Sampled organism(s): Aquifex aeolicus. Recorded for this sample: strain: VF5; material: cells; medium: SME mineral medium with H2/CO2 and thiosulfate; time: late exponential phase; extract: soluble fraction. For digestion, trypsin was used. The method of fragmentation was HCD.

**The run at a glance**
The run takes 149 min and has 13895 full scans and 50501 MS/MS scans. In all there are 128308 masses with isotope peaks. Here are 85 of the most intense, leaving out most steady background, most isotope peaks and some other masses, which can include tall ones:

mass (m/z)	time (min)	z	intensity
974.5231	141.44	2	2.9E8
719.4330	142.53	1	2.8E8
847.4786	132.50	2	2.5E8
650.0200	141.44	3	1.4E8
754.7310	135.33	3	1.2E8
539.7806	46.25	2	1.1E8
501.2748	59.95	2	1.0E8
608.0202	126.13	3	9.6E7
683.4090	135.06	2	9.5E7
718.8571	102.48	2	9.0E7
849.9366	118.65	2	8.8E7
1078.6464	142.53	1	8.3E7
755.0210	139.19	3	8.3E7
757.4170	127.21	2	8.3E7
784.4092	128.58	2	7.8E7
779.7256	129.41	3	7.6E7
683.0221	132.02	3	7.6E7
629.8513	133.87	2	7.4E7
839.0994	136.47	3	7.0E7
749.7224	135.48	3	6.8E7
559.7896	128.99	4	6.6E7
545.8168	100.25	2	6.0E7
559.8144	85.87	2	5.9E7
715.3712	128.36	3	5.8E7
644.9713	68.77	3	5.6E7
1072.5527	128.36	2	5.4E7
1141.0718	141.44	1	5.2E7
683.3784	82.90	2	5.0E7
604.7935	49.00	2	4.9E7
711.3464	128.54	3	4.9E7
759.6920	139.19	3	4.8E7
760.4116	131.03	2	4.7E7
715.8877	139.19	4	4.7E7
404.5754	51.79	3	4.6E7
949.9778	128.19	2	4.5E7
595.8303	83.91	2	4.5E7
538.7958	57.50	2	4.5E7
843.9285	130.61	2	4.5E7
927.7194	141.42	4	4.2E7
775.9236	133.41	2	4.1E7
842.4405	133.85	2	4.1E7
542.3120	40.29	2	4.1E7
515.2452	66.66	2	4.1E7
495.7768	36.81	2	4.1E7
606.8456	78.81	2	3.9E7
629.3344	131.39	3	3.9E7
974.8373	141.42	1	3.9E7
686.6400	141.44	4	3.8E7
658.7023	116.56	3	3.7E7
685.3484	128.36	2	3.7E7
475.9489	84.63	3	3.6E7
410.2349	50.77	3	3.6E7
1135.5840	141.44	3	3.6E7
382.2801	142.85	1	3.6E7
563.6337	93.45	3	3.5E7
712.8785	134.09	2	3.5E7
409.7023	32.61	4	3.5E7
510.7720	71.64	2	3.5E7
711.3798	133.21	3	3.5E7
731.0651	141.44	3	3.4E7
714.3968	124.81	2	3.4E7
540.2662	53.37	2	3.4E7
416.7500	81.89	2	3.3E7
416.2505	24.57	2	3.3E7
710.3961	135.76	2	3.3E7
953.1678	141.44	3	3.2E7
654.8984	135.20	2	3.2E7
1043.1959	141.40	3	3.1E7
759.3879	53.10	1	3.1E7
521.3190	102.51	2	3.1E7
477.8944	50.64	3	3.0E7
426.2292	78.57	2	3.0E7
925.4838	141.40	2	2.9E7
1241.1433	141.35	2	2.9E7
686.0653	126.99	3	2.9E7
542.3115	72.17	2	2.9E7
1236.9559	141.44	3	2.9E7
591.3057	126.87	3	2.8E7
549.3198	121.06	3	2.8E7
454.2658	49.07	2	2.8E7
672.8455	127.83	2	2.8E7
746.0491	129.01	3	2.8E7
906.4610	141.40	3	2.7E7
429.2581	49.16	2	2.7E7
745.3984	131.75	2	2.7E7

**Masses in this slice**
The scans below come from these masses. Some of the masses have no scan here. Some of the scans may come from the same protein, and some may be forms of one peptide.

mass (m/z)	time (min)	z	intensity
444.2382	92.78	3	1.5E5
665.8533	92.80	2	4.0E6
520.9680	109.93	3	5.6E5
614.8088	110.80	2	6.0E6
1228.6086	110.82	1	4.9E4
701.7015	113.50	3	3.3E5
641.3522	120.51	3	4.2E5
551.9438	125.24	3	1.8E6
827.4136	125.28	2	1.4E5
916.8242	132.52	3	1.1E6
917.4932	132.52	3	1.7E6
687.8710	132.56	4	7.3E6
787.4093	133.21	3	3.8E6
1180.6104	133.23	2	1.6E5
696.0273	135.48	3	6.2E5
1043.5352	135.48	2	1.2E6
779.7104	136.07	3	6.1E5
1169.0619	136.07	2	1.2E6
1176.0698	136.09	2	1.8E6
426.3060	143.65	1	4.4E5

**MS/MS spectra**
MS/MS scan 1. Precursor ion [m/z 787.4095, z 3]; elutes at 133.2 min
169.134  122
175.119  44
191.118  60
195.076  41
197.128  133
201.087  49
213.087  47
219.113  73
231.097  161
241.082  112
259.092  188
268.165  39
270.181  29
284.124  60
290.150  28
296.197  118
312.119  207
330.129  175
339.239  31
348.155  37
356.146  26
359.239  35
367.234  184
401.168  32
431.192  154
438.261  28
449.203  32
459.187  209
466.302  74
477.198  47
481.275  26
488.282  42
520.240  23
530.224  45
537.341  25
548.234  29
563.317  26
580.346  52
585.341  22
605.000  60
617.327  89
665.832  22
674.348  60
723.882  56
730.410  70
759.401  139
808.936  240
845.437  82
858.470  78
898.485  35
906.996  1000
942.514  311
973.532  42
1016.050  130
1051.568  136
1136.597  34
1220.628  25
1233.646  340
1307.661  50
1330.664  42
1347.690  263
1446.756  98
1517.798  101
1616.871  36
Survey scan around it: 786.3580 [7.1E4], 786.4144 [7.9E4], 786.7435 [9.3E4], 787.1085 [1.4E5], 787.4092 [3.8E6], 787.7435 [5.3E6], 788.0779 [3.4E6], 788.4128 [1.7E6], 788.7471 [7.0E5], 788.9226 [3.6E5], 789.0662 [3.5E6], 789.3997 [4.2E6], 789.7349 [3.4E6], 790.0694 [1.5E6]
Matched peaks:
169.134 int. PV-CO
175.119 y(1)
191.118 int. AF-CO
197.128 int. PV
201.087 int. EA
219.113 int. AF
231.097 a(2)
241.082 b(2)-H2O
259.092 b(2)
268.165 int. APV
270.181 int. VVA
290.150 int. AFA
296.197 int. PVV
312.119 b(3)-H2O
330.129 b(3)
348.155 int. EAF
359.239 y(3)
367.234 int. APVV
449.203 a(4)
459.187 b(4)-H2O
466.302 int. PVVAV
477.198 b(4)
488.282 y(4)
520.240 a(5)
530.224 b(5)-H2O
548.234 b(5)
580.346 int. PVVAVN
617.327 y(5)
665.832 y(11)-NH3²⁺
674.348 y(11)²⁺
723.882 y(12)²⁺
730.410 y(6)
759.401 y(13)²⁺
808.936 y(14)²⁺
845.437 y(7)
858.470 y(15)²⁺
898.485 y(16)-NH3²⁺
906.996 y(16)²⁺
942.514 y(17)²⁺
973.532 y(8)
1016.050 y(18)²⁺
1051.568 y(19)²⁺
1136.597 y(9)
1233.646 y(10)
1330.664 y(11)-NH3
1347.690 y(11)
1446.756 y(12)
1517.798 y(13)
1616.871 y(14)
Proposed sequence: EEAFAPVVAVNPYKDIEEAIR (prob. 0.99)
From: Aldehyde dehydrogenase (aldH1, O66573)

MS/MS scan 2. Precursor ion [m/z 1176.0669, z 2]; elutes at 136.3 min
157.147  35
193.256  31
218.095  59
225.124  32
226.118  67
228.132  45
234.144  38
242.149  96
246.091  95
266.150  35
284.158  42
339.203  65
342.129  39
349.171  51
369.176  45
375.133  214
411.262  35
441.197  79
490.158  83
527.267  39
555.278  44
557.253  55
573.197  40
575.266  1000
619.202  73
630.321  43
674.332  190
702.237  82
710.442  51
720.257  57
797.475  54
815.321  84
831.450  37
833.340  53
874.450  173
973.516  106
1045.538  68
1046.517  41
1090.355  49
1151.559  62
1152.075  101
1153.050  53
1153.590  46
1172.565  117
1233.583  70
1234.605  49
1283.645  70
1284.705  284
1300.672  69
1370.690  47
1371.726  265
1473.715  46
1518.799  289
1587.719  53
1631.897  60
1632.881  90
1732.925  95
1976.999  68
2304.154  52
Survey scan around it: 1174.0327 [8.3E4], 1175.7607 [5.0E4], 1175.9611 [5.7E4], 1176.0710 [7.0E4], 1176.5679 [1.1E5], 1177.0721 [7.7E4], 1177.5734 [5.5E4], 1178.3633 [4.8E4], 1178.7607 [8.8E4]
Matched peaks:
218.095 a(2)
234.144 y(2)
246.091 b(2)
342.129 int. PED
349.171 y(3)
375.133 b(3)
411.262 int. PTIV
441.197 int. VPED
490.158 b(4)
557.253 y(5)-H2O
575.266 y(5)
619.202 b(5)
674.332 y(6)
702.237 b(6)-H2O
815.321 b(7)-H2O
833.340 b(7)
874.450 y(8)
973.516 y(9)
1284.705 y(12)
1371.726 y(13)
1518.799 y(14)
1631.897 y(15)
1732.925 y(16)
1976.999 y(18)
Proposed sequence: C[+71.0371]AEDETIFSPTIVSLVPEDSK (prob. 0.75)
From: Aldehyde dehydrogenase (aldH1, O66573), if the peptide is right

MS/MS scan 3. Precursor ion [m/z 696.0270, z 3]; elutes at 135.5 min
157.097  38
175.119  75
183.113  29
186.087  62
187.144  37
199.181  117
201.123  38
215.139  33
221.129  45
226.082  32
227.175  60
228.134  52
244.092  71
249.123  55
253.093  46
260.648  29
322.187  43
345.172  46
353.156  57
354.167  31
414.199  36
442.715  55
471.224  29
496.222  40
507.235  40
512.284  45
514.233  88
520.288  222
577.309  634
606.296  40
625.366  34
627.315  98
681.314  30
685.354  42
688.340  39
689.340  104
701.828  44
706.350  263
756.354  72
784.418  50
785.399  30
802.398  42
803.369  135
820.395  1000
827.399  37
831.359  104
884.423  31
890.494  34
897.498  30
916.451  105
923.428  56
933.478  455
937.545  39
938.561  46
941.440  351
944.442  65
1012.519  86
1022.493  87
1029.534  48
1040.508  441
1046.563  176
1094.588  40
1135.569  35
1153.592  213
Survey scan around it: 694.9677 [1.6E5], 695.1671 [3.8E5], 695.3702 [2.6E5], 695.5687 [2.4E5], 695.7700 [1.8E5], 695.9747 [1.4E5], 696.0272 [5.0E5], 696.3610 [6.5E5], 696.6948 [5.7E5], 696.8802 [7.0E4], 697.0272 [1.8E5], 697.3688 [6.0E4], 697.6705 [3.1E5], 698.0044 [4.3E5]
Matched peaks:
157.097 int. GV
175.119 y(1)
186.087 int. AGG
199.181 int. LI-CO
221.129 int. TF-CO
226.082 int. NE-H2O
227.175 int. LI
228.134 int. IN
244.092 int. NE
249.123 int. TF
260.648 y(4)²⁺
322.187 y(2)
414.199 b(7)²⁺
442.715 b(8)²⁺
471.224 b(9)²⁺
496.222 b(4)-H2O
514.233 b(4)
520.288 y(4)
577.309 y(5)
627.315 b(5)
688.340 y(6)-H2O
706.350 y(6)
756.354 b(6)
803.369 y(7)-NH3
820.395 y(7)
827.399 b(7)
884.423 b(8)
916.451 y(8)-NH3
923.428 b(9)-H2O
933.478 y(8)
941.440 b(9)
1012.519 a(10)
1022.493 b(10)-H2O
1029.534 y(9)-NH3
1040.508 b(10)
1046.563 y(9)
1153.592 b(11)
Proposed sequence: C[+39.9949]IKEIEAGGVLINEGPTFR (prob. 0.70)
From: Aldehyde dehydrogenase (aldH1, O66573), if the peptide is right

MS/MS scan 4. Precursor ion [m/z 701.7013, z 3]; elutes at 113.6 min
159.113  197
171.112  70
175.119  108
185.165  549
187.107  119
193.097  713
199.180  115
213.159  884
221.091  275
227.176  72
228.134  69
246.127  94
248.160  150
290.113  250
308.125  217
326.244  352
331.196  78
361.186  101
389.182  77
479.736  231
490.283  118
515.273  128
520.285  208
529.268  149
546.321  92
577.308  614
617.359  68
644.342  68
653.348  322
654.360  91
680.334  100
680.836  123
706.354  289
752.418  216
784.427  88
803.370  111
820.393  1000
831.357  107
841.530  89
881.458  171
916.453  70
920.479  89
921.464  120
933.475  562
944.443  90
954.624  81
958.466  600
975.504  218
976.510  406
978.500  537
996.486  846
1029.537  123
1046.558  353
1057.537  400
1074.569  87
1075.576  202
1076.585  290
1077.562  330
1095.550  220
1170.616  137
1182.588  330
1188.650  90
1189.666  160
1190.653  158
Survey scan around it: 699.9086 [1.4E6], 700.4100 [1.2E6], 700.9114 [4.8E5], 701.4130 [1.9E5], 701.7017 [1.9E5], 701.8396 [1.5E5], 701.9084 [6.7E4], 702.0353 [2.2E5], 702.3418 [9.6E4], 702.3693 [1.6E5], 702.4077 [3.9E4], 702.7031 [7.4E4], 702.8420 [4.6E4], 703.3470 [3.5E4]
Matched peaks:
175.119 y(1)
193.097 b(3)-NH3²⁺
246.127 a(2)
326.244 int. VLI
479.736 b(9)²⁺
515.273 y(9)-NH3²⁺
520.285 y(4)
529.268 b(10)²⁺
577.308 y(5)
644.342 b(5)
706.354 y(6)
803.370 y(7)-NH3
820.393 y(7)
916.453 y(8)-NH3
933.475 y(8)
958.466 b(9)
1029.537 y(9)-NH3
1046.558 y(9)
1057.537 b(10)
1170.616 b(11)
Proposed sequence: C[+57.0215]IKEIEAGGVLINEGPTFR (prob. 0.99)
From: Aldehyde dehydrogenase (aldH1, O66573)
Further peaks fit a co-eluting peptide: GYSVDEVYELTK (2+, m/z 701.84): b(2) 221.091, y(2) 248.160, b(3) 308.125, y(4) 490.283, y(5) 653.348, y(6) 752.418, y(7) 881.458, y(8) 996.486, y(9) 1095.550, y(10) 1182.588

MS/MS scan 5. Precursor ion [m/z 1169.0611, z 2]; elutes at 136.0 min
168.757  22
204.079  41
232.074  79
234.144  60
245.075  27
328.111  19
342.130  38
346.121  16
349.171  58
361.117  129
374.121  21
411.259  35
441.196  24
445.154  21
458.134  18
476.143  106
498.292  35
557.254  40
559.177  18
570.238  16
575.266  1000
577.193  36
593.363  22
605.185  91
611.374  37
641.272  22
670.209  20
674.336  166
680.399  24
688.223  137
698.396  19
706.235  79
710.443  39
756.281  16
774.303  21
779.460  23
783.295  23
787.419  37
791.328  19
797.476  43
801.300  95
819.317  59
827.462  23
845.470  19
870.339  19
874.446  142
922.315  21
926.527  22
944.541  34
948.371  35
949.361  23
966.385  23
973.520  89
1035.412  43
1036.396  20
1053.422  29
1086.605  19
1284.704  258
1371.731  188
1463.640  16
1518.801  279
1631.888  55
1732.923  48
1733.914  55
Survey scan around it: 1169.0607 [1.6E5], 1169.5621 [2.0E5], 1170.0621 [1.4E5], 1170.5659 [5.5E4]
Matched peaks:
204.079 a(2)
232.074 b(2)
234.144 y(2)
245.075 int. ED
328.111 int. DET-H2O
342.130 int. PED
346.121 int. DET
349.171 y(3)
361.117 b(3)
374.121 int. EDE
411.259 int. PTIV
441.196 int. VPED
445.154 int. AEDE
458.134 b(4)-H2O
476.143 b(4)
498.292 int. PTIVS
557.254 y(5)-H2O
575.266 y(5)
577.193 a(5)
605.185 b(5)
611.374 int. PTIVSL
674.336 y(6)
688.223 b(6)-H2O
706.235 b(6)
787.419 y(7)
801.300 b(7)-H2O
819.317 b(7)
874.446 y(8)
948.371 b(8)-H2O
966.385 b(8)
973.520 y(9)
1035.412 b(9)-H2O
1053.422 b(9)
1086.605 y(10)
1284.704 y(12)
1371.731 y(13)
1518.801 y(14)
1631.888 y(15)
1732.923 y(16)
1733.914 y(16) M+1
Proposed sequence: C[+57.0215]AEDETIFSPTIVSLVPEDSK (prob. 0.99)
From: Aldehyde dehydrogenase (aldH1, O66573)

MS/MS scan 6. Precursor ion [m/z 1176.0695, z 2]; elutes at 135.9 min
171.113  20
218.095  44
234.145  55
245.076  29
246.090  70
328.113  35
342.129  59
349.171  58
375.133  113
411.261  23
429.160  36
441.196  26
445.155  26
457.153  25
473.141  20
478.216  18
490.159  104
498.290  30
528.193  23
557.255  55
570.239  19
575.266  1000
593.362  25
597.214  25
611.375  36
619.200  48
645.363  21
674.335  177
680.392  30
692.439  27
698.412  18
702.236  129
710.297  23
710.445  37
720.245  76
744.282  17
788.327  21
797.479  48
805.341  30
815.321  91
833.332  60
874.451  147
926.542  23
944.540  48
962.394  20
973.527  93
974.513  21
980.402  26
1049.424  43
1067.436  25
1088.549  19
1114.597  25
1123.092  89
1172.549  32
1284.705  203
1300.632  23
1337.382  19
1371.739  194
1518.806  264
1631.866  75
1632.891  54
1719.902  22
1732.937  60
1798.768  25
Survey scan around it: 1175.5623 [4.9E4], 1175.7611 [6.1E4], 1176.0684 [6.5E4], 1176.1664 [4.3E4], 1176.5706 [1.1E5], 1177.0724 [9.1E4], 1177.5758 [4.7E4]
Against scan 5, this peptide measures about 14.02 Da heavier. Recurring here: that scan's y(5), y(6), y(8), y(9), y(12), y(13), y(14) and y(16). Shifted by that mass: scan 5's b(2) to 246.090, b(3) to 375.133, b(4) to 490.159, b(5) to 619.200, b(6) to 720.245.
Matched peaks:
218.095 a(2)
234.145 y(2)
245.076 int. ED
246.090 b(2)
342.129 int. PED
349.171 y(3)
375.133 b(3)
411.261 int. PTIV
429.160 int. PEDS
441.196 int. VPED
445.155 int. AEDE
478.216 y(4)
490.159 b(4)
498.290 int. PTIVS
557.255 y(5)-H2O
575.266 y(5)
611.375 int. PTIVSL
619.200 b(5)
674.335 y(6)
702.236 b(6)-H2O
720.245 b(6)
805.341 a(7)
815.321 b(7)-H2O
833.332 b(7)
874.451 y(8)
962.394 b(8)-H2O
973.527 y(9)
980.402 b(8)
1049.424 b(9)-H2O
1067.436 b(9)
1284.705 y(12)
1371.739 y(13)
1518.806 y(14)
1732.937 y(16)
Proposed sequence: C[+71.0371]AEDETIFSPTIVSLVPEDSK (prob. 0.75)
From: Aldehyde dehydrogenase (aldH1, O66573), if the peptide is right

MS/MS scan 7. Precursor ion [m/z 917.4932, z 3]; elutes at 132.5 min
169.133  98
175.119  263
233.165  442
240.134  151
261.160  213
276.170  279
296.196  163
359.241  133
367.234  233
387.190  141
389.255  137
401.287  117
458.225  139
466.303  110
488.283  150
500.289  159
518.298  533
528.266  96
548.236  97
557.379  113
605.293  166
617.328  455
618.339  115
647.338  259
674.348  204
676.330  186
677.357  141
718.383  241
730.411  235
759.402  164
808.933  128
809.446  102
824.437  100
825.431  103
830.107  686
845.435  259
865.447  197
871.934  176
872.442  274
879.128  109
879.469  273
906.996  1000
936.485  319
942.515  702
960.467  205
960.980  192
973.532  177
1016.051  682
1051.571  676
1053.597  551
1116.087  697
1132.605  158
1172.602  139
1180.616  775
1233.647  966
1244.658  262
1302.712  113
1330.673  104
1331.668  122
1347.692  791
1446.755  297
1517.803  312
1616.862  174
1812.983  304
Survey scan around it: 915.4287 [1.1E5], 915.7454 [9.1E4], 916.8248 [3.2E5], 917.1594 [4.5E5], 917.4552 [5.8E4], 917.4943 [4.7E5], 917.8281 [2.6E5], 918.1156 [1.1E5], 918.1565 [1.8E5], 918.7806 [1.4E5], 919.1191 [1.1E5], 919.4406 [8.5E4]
Matched peaks:
175.119 y(1)
233.165 a(2)
261.160 b(2)
276.170 int. FK
296.196 int. PVV
359.241 y(3)
367.234 int. APVV
387.190 int. KEE
389.255 b(3)
458.225 int. KEEA
466.303 int. PVVAV
488.283 y(4)
500.289 b(4)-H2O
518.298 b(4)
617.328 y(5)
647.338 b(5)
674.348 y(11)²⁺
718.383 b(6)
730.411 y(6)
759.402 y(13)²⁺
808.933 y(14)²⁺
830.107 y(22)³⁺
845.435 y(7)
865.447 b(7)
879.128 y(23)³⁺
879.469 b(16)-H2O²⁺
906.996 y(16)²⁺
936.485 b(8)
942.515 y(17)²⁺
973.532 y(8)
1016.051 y(18)²⁺
1051.571 y(19)²⁺
1116.087 y(20)²⁺
1132.605 b(10)
1180.616 y(21)²⁺
1233.647 y(10)
1244.658 y(22)²⁺
1302.712 b(12)
1330.673 y(11)-NH3
1331.668 y(11)-NH3 M+1
1347.692 y(11)
1446.755 y(12)
1517.803 y(13)
1616.862 y(14)
1812.983 y(16)
Proposed sequence: LFKEEAFAPVVAVNPYKDIEEAIR selected as M+2 (prob. 0.99)
From: Aldehyde dehydrogenase (aldH1, O66573)

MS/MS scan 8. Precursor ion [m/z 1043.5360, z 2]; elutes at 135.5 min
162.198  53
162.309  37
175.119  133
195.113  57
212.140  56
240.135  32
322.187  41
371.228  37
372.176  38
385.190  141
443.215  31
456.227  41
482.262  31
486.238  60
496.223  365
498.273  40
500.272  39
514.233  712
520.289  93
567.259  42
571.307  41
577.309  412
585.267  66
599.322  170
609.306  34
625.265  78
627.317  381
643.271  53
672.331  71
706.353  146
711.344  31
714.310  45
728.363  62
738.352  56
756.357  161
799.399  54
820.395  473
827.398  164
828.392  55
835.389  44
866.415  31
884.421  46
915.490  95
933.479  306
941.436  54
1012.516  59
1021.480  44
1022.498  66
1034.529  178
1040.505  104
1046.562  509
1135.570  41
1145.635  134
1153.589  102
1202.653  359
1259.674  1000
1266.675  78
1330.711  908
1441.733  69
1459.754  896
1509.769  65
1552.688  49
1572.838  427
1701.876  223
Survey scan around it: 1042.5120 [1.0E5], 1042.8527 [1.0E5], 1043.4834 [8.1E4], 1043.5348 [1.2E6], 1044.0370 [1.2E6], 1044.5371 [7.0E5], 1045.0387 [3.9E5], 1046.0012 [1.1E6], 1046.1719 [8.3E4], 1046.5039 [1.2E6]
Relative to scan 4, the neutral mass is about 17.02 Da lighter. The peaks in common include scan 4's y(1), y(4), y(5), y(6), y(7), y(8) and y(9). Moved by the same mass: scan 4's b(5) to 627.317, b(9) to 941.436, b(10) to 1040.505, b(11) to 1153.589.
Matched peaks:
175.119 y(1)
322.187 y(2)
371.228 int. IKE
372.176 int. EIE
385.190 b(3)
443.215 int. EIEA
486.238 a(4)
496.223 b(4)-H2O
500.272 int. KEIE
514.233 b(4)
520.289 y(4)
577.309 y(5)
599.322 a(5)
609.306 b(5)-H2O
627.317 b(5)
706.353 y(6)
728.363 a(6)
738.352 b(6)-H2O
756.357 b(6)
799.399 a(7)
820.395 y(7)
827.398 b(7)
866.415 b(8)-H2O
884.421 b(8)
915.490 y(17)²⁺
933.479 y(8)
941.436 b(9)
1012.516 a(10)
1022.498 b(10)-H2O
1034.529 precursor-H2O²⁺
1040.505 b(10)
1046.562 y(9)
1145.635 y(10)
1153.589 b(11)
1202.653 y(11)
1259.674 y(12)
1266.675 b(12)
1330.711 y(13)
1441.733 y(14)-H2O
1459.754 y(14)
1509.769 b(14)
1572.838 y(15)
1701.876 y(16)
Proposed sequence: C[+39.9949]IKEIEAGGVLINEGPTFR (prob. 0.75)
From: Aldehyde dehydrogenase (aldH1, O66573), if the peptide is right

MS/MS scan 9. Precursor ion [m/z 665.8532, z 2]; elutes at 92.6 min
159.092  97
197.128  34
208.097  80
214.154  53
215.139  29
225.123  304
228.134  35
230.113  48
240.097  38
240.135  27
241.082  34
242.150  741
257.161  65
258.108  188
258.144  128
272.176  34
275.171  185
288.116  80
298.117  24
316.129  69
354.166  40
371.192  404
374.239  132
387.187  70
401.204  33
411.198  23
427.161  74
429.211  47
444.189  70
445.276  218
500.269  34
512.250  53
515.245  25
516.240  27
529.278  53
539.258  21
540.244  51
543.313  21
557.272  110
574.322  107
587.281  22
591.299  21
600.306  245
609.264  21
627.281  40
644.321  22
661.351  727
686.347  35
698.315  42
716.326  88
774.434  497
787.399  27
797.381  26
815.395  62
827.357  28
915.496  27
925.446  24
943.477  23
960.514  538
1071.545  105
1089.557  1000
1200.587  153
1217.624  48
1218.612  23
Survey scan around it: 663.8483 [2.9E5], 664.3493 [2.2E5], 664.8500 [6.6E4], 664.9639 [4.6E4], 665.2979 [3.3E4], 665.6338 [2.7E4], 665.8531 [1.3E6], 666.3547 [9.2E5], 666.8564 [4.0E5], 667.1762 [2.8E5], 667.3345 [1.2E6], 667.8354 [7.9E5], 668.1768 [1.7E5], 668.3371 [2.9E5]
Matched peaks:
159.092 imm(W)
214.154 a(2)
225.123 b(2)-NH3
228.134 int. VQ
230.113 int. QE-CO
240.097 int. QE-H2O
242.150 b(2)
257.161 y(2)-H2O
258.108 int. QE
258.144 y(2)-NH3
275.171 y(2)
288.116 int. SEA
298.117 int. EW-H2O
316.129 int. EW
354.166 b(3)-NH3
371.192 b(3)
374.239 y(3)
387.187 int. SEAV
401.204 int. ISEA
429.211 int. EWI
444.189 int. QEW
445.276 y(4)
529.278 a(4)
539.258 b(4)-H2O
540.244 b(4)-NH3
557.272 b(4)
574.322 y(5)
600.306 y(10)-H2O²⁺
644.321 y(6)-NH3
661.351 y(6)
774.434 y(7)
960.514 y(8)
1071.545 y(9)-H2O
1089.557 y(9)
1200.587 y(10)-NH3
1217.624 y(10)
Proposed sequence: IQEWISEAVQK (prob. 0.99)
From: Aldehyde dehydrogenase (aldH1, O66573)

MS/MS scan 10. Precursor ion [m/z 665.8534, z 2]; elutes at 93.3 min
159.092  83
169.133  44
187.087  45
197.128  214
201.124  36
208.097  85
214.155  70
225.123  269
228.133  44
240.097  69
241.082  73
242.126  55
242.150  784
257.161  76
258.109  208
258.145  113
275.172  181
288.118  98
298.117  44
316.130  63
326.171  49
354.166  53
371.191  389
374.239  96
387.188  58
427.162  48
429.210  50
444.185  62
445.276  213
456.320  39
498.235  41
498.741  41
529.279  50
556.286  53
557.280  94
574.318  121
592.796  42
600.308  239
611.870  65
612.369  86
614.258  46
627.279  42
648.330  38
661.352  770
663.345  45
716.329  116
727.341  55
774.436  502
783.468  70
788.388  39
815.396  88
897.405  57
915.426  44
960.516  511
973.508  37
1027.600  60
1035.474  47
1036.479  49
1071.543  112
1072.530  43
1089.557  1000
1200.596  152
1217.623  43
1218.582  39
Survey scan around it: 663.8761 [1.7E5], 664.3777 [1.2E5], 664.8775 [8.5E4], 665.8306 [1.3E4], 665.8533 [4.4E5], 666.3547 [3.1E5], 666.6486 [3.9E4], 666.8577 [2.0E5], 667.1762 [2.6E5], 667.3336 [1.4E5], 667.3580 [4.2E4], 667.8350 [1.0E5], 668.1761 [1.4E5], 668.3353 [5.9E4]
Same precursor as scan 9. The peaks in common include that scan's y(3), y(4), y(5), y(6), y(7), y(8), y(9) and y(10).
Matched peaks:
159.092 imm(W)
201.124 int. IS
214.155 a(2)
225.123 b(2)-NH3
228.133 int. VQ
240.097 int. QE-H2O
242.150 b(2)
257.161 y(2)-H2O
258.109 int. QE
258.145 y(2)-NH3
275.172 y(2)
288.118 int. SEA
298.117 int. EW-H2O
316.130 int. EW
354.166 b(3)-NH3
371.191 b(3)
374.239 y(3)
387.188 int. SEAV
429.210 int. EWI
444.185 int. QEW
445.276 y(4)
529.279 a(4)
557.280 b(4)
574.318 y(5)
600.308 y(10)-H2O²⁺
661.352 y(6)
774.436 y(7)
960.516 y(8)
1071.543 y(9)-H2O
1072.530 y(9)-NH3
1089.557 y(9)
1200.596 y(10)-NH3
1217.623 y(10)
Proposed sequence: IQEWISEAVQK (prob. 0.99)
From: Aldehyde dehydrogenase (aldH1, O66573)

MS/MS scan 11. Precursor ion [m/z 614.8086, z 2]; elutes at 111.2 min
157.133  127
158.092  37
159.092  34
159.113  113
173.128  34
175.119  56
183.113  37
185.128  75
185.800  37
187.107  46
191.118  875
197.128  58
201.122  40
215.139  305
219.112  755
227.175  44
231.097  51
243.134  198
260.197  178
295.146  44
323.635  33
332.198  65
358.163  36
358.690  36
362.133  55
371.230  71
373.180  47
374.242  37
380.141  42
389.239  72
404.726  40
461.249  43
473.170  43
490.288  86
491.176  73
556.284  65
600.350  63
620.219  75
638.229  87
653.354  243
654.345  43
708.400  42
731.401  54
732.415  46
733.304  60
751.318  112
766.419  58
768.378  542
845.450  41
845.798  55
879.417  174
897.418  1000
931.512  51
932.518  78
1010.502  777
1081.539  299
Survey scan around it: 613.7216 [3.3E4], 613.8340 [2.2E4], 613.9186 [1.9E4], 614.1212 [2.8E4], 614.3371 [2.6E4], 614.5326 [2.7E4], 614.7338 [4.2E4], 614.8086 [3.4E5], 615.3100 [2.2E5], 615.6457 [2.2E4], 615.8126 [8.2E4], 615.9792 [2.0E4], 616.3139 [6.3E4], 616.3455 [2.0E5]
Matched peaks:
157.133 int. AI-CO
185.128 int. AI
191.118 a(2)
215.139 int. IE-CO
219.112 b(2)
231.097 int. TE
243.134 int. IE
260.197 y(2)
332.198 b(3)
358.163 int. IED
371.230 y(3)-H2O
389.239 y(3)
490.288 y(4)
653.354 y(5)
768.378 y(6)
879.417 y(7)-H2O
897.418 y(7)
1010.502 y(8)
1081.539 y(9)
Proposed sequence: FAIEDYTEIK (prob. 0.99)
From: Aldehyde dehydrogenase (aldH1, O66573)

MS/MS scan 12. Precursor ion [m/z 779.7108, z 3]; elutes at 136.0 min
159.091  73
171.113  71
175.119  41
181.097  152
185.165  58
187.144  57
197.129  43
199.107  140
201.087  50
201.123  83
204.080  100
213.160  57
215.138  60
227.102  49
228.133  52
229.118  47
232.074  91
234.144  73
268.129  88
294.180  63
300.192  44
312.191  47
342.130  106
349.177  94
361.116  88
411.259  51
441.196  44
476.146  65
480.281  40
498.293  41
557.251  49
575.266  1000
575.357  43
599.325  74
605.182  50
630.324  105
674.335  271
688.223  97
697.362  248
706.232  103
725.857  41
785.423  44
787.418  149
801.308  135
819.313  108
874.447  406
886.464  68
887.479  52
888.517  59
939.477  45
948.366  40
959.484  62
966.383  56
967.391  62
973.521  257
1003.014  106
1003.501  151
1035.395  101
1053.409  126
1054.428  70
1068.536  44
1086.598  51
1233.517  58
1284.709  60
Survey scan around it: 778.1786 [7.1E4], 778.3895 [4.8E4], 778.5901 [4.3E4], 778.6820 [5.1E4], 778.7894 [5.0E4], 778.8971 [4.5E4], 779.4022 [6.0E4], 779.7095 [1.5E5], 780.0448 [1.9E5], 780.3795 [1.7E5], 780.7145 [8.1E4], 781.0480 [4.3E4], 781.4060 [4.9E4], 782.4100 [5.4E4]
The same neutral mass as scan 5, at another charge and at about the same time. Shared peaks include that scan's y(3), y(5), y(6), y(7), y(8), y(9), y(10) and y(12).
Matched peaks:
171.113 int. PT-CO
181.097 int. PT-H2O
185.165 int. IV-CO
187.144 int. TI-CO
197.129 int. VP
199.107 int. PT
201.087 int. AE
201.123 int. SL
204.080 a(2)
213.160 int. IV
215.138 int. TI
227.102 int. PE
232.074 b(2)
234.144 y(2)
294.180 int. PTI-H2O
300.192 int. IVS
312.191 int. PTI
342.130 int. PED
349.177 y(3)
361.116 b(3)
411.259 int. PTIV
441.196 int. VPED
476.146 b(4)
498.293 int. PTIVS
557.251 y(5)-H2O
575.266 y(5)
605.182 b(5)
674.335 y(6)
688.223 b(6)-H2O
706.232 b(6)
787.418 y(7)
801.308 b(7)-H2O
819.313 b(7)
874.447 y(8)
948.366 b(8)-H2O
966.383 b(8)
967.391 b(8) M+1
973.521 y(9)
1035.395 b(9)-H2O
1053.409 b(9)
1086.598 y(10)
1233.517 b(11)-H2O
1284.709 y(12)
Proposed sequence: C[+57.0215]AEDETIFSPTIVSLVPEDSK (prob. 0.99)
From: Aldehyde dehydrogenase (aldH1, O66573)

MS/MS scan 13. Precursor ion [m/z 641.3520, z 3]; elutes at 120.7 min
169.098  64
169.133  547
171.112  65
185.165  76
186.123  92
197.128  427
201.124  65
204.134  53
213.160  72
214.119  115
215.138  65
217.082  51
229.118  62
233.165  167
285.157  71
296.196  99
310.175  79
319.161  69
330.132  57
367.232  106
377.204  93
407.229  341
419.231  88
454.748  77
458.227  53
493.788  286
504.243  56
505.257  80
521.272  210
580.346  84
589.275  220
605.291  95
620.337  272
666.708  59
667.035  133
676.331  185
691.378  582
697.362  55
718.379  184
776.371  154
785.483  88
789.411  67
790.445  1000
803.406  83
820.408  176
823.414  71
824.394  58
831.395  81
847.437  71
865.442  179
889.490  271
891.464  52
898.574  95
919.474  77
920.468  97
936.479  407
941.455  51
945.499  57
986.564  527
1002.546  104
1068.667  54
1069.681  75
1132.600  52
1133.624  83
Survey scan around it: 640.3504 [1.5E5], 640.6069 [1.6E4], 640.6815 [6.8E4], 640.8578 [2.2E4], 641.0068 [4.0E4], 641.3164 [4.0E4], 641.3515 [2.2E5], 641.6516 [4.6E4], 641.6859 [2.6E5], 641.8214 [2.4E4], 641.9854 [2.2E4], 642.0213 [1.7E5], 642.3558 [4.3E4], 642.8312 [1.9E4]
Matched peaks:
169.098 int. AP
169.133 int. PV-CO
171.112 int. VA
186.123 b(3)-H2O²⁺
197.128 int. PV
214.119 int. VN
233.165 a(2)
285.157 int. AVN
296.196 int. PVV
310.175 y(2)
367.232 int. APVV
407.229 y(3)
458.227 int. KEEA
493.788 y(9)²⁺
504.243 y(4)-NH3
521.272 y(4)
580.346 int. PVVAVN
620.337 y(5)
691.378 y(6)
718.379 b(6)
790.445 y(7)
847.437 b(7)-H2O
865.442 b(7)
936.479 b(8)
986.564 y(9)
1132.600 b(10)
Proposed sequence: LFKEEAFAPVVAVNPYK (prob. 0.99)
From: Aldehyde dehydrogenase (aldH1, O66573)

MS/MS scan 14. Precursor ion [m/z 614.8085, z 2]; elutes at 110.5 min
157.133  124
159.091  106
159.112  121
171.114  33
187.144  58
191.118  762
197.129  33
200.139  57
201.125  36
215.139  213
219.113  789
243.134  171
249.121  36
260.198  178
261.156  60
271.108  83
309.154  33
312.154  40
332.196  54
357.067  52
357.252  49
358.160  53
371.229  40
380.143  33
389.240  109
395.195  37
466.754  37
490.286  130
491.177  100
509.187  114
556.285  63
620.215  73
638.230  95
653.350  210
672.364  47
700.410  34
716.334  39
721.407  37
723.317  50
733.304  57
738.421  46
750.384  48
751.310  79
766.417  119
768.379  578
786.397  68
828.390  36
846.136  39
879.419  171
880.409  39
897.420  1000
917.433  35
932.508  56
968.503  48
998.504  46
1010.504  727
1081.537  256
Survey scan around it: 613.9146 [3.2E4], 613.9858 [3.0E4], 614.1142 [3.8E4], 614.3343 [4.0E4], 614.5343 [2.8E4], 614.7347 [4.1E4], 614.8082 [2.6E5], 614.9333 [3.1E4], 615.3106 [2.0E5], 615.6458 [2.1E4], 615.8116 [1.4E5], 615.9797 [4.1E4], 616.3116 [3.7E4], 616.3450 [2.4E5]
Same precursor as scan 11. Shared peaks include scan 11's y(2), y(3), y(4), y(5), y(6), y(7), y(8) and y(9).
Matched peaks:
191.118 a(2)
215.139 int. IE-CO
219.113 b(2)
243.134 int. IE
260.198 y(2)
332.196 b(3)
358.160 int. IED
371.229 y(3)-H2O
380.143 int. DYT
389.240 y(3)
490.286 y(4)
509.187 int. EDYT
653.350 y(5)
768.379 y(6)
897.420 y(7)
1010.504 y(8)
1081.537 y(9)
Proposed sequence: FAIEDYTEIK (prob. 0.99)
From: Aldehyde dehydrogenase (aldH1, O66573)

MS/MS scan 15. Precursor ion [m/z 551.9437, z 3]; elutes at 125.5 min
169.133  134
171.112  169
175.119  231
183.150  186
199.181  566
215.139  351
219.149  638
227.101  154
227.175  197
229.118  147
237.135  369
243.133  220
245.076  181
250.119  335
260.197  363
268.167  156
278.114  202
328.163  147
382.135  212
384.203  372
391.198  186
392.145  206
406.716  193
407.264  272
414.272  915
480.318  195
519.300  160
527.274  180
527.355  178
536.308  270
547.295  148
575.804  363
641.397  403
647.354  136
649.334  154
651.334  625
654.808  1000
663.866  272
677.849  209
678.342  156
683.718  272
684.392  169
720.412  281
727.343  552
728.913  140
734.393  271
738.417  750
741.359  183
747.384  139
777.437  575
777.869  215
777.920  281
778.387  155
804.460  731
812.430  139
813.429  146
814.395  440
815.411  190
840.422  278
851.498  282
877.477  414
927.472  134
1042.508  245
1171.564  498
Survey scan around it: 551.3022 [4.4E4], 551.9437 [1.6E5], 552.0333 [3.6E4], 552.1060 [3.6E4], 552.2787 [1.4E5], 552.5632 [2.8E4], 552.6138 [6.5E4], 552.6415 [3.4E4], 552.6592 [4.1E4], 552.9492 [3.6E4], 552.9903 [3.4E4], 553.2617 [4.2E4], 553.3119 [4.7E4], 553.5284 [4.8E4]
Matched peaks:
219.149 a(2)
260.197 y(2)
382.135 int. HED
384.203 int. FVH
392.145 int. DEF
407.264 y(3)
536.308 y(4)
651.334 y(5)
654.808 y(10)²⁺
727.343 b(6)
777.869 y(12)²⁺
812.430 a(7)
813.429 a(7) M+1
814.395 y(6)
840.422 b(7)
927.472 y(7)
1042.508 y(8)
Proposed sequence: VFVHEDLYDEFIK (prob. 0.99)
From: Aldehyde dehydrogenase (aldH1, O66573)

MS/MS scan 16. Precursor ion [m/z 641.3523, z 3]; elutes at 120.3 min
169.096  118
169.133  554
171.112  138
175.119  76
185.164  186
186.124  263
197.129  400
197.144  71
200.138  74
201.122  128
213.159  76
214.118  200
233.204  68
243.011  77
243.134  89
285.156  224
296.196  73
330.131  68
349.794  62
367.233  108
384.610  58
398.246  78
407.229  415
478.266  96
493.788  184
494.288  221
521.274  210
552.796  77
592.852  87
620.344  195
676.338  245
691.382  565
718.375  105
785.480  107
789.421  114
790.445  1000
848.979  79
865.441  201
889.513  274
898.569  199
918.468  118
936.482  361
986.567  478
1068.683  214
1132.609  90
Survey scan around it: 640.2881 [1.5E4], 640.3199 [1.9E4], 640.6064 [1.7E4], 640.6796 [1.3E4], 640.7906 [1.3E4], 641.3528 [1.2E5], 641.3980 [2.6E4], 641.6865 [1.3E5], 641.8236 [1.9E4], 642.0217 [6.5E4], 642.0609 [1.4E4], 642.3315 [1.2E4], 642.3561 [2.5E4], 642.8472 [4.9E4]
The same precursor as scan 13 and at about the same time. Recurring here: scan 13's b(10), y(3), y(4), y(5), y(6), y(7), y(9) and y(9)²⁺.
Matched peaks:
169.096 int. AP
169.133 int. PV-CO
171.112 int. VA
186.124 b(3)-H2O²⁺
197.129 int. PV
214.118 int. VN
285.156 int. AVN
296.196 int. PVV
330.131 int. EEA
367.233 int. APVV
407.229 y(3)
493.788 y(9)²⁺
494.288 y(9)²⁺ M+1
521.274 y(4)
620.344 y(5)
691.382 y(6)
718.375 b(6)
790.445 y(7)
865.441 b(7)
889.513 y(8)
918.468 b(8)-H2O
936.482 b(8)
986.567 y(9)
1132.609 b(10)
Proposed sequence: LFKEEAFAPVVAVNPYK (prob. 0.99)
From: Aldehyde dehydrogenase (aldH1, O66573)

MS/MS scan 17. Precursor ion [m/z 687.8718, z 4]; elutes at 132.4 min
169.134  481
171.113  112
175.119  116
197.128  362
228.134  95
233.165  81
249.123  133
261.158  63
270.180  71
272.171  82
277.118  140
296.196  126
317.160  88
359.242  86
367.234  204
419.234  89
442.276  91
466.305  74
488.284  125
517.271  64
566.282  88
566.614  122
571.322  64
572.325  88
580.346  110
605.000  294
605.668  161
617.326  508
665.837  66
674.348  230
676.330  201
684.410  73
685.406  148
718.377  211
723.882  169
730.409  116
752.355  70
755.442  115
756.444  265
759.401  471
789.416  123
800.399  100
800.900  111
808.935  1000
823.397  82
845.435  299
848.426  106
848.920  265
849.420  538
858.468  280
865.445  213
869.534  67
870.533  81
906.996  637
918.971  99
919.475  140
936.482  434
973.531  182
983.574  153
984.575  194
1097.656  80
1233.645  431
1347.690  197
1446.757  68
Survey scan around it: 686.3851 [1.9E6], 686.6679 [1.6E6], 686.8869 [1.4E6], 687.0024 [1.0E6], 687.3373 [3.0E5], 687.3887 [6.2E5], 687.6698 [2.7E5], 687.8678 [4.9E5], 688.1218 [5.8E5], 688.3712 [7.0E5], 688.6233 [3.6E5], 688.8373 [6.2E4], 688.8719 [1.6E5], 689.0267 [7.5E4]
Relative to scan 1, this peptide measures about 388.25 Da heavier. The peaks in common include that scan's y(11), y(11)²⁺, y(12), y(12)²⁺, y(13)²⁺, y(14)²⁺, y(15)²⁺ and y(16)²⁺. Moved by the same mass: scan 1's b(3) to 718.377 (b(6) here), b(4) to 865.445 (b(7) here), b(5) to 936.482 (b(8) here).
Matched peaks:
169.134 int. PV-CO
171.113 int. VA
175.119 y(1)
197.128 int. PV
233.165 a(2)
261.158 b(2)
270.180 int. VVA
296.196 int. PVV
359.242 y(3)
367.234 int. APVV
466.305 int. PVVAV
488.284 y(4)
517.271 b(9)²⁺
580.346 int. PVVAVN
605.000 y(16)³⁺
617.326 y(5)
665.837 y(11)-NH3²⁺
674.348 y(11)²⁺
718.377 b(6)
723.882 y(12)²⁺
730.409 y(6)
759.401 y(13)²⁺
808.935 y(14)²⁺
845.435 y(7)
848.426 b(7)-NH3
858.468 y(15)²⁺
865.445 b(7)
906.996 y(16)²⁺
936.482 b(8)
973.531 y(8)
1233.645 y(10)
1347.690 y(11)
1446.757 y(12)
Proposed sequence: LFKEEAFAPVVAVNPYKDIEEAIR (prob. 0.99)
From: Aldehyde dehydrogenase (aldH1, O66573)

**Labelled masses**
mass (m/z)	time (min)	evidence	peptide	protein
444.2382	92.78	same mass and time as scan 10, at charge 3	IQEWISEAVQK	aldH1
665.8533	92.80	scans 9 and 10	IQEWISEAVQK	aldH1
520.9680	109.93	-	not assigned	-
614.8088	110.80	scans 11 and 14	FAIEDYTEIK	aldH1
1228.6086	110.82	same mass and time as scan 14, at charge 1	FAIEDYTEIK	aldH1
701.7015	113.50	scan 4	C[+57.0215]IKEIEAGGVLINEGPTFR	aldH1
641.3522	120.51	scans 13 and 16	LFKEEAFAPVVAVNPYK	aldH1
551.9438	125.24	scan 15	VFVHEDLYDEFIK	aldH1
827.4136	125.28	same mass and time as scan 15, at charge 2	VFVHEDLYDEFIK	aldH1
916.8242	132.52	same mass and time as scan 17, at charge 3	LFKEEAFAPVVAVNPYKDIEEAIR	aldH1
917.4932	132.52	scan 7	LFKEEAFAPVVAVNPYKDIEEAIR selected as M+2	aldH1
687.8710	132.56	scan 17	LFKEEAFAPVVAVNPYKDIEEAIR	aldH1
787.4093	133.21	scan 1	EEAFAPVVAVNPYKDIEEAIR	aldH1
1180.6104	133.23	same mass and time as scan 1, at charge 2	EEAFAPVVAVNPYKDIEEAIR	aldH1
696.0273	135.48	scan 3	C[+39.9949]IKEIEAGGVLINEGPTFR (uncertain)	aldH1, if the peptide is right
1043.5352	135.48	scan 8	C[+39.9949]IKEIEAGGVLINEGPTFR (uncertain)	aldH1, if the peptide is right
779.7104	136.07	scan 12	C[+57.0215]AEDETIFSPTIVSLVPEDSK	aldH1
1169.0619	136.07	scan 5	C[+57.0215]AEDETIFSPTIVSLVPEDSK	aldH1
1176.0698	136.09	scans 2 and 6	C[+71.0371]AEDETIFSPTIVSLVPEDSK (uncertain)	aldH1, if the peptide is right
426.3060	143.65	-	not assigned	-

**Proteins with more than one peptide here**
- Scans 1, 4, 5, 7, 9, 10, 11, 12, 13, 14, 15, 16 and 17: 8 peptides of Aldehyde dehydrogenase (aldH1, O66573). These scans cover residues 287-299, 332-342, 353-397, 421-439 and 460-469 of its 476 residues. Scans 2, 3, 6 and 8 may belong here too.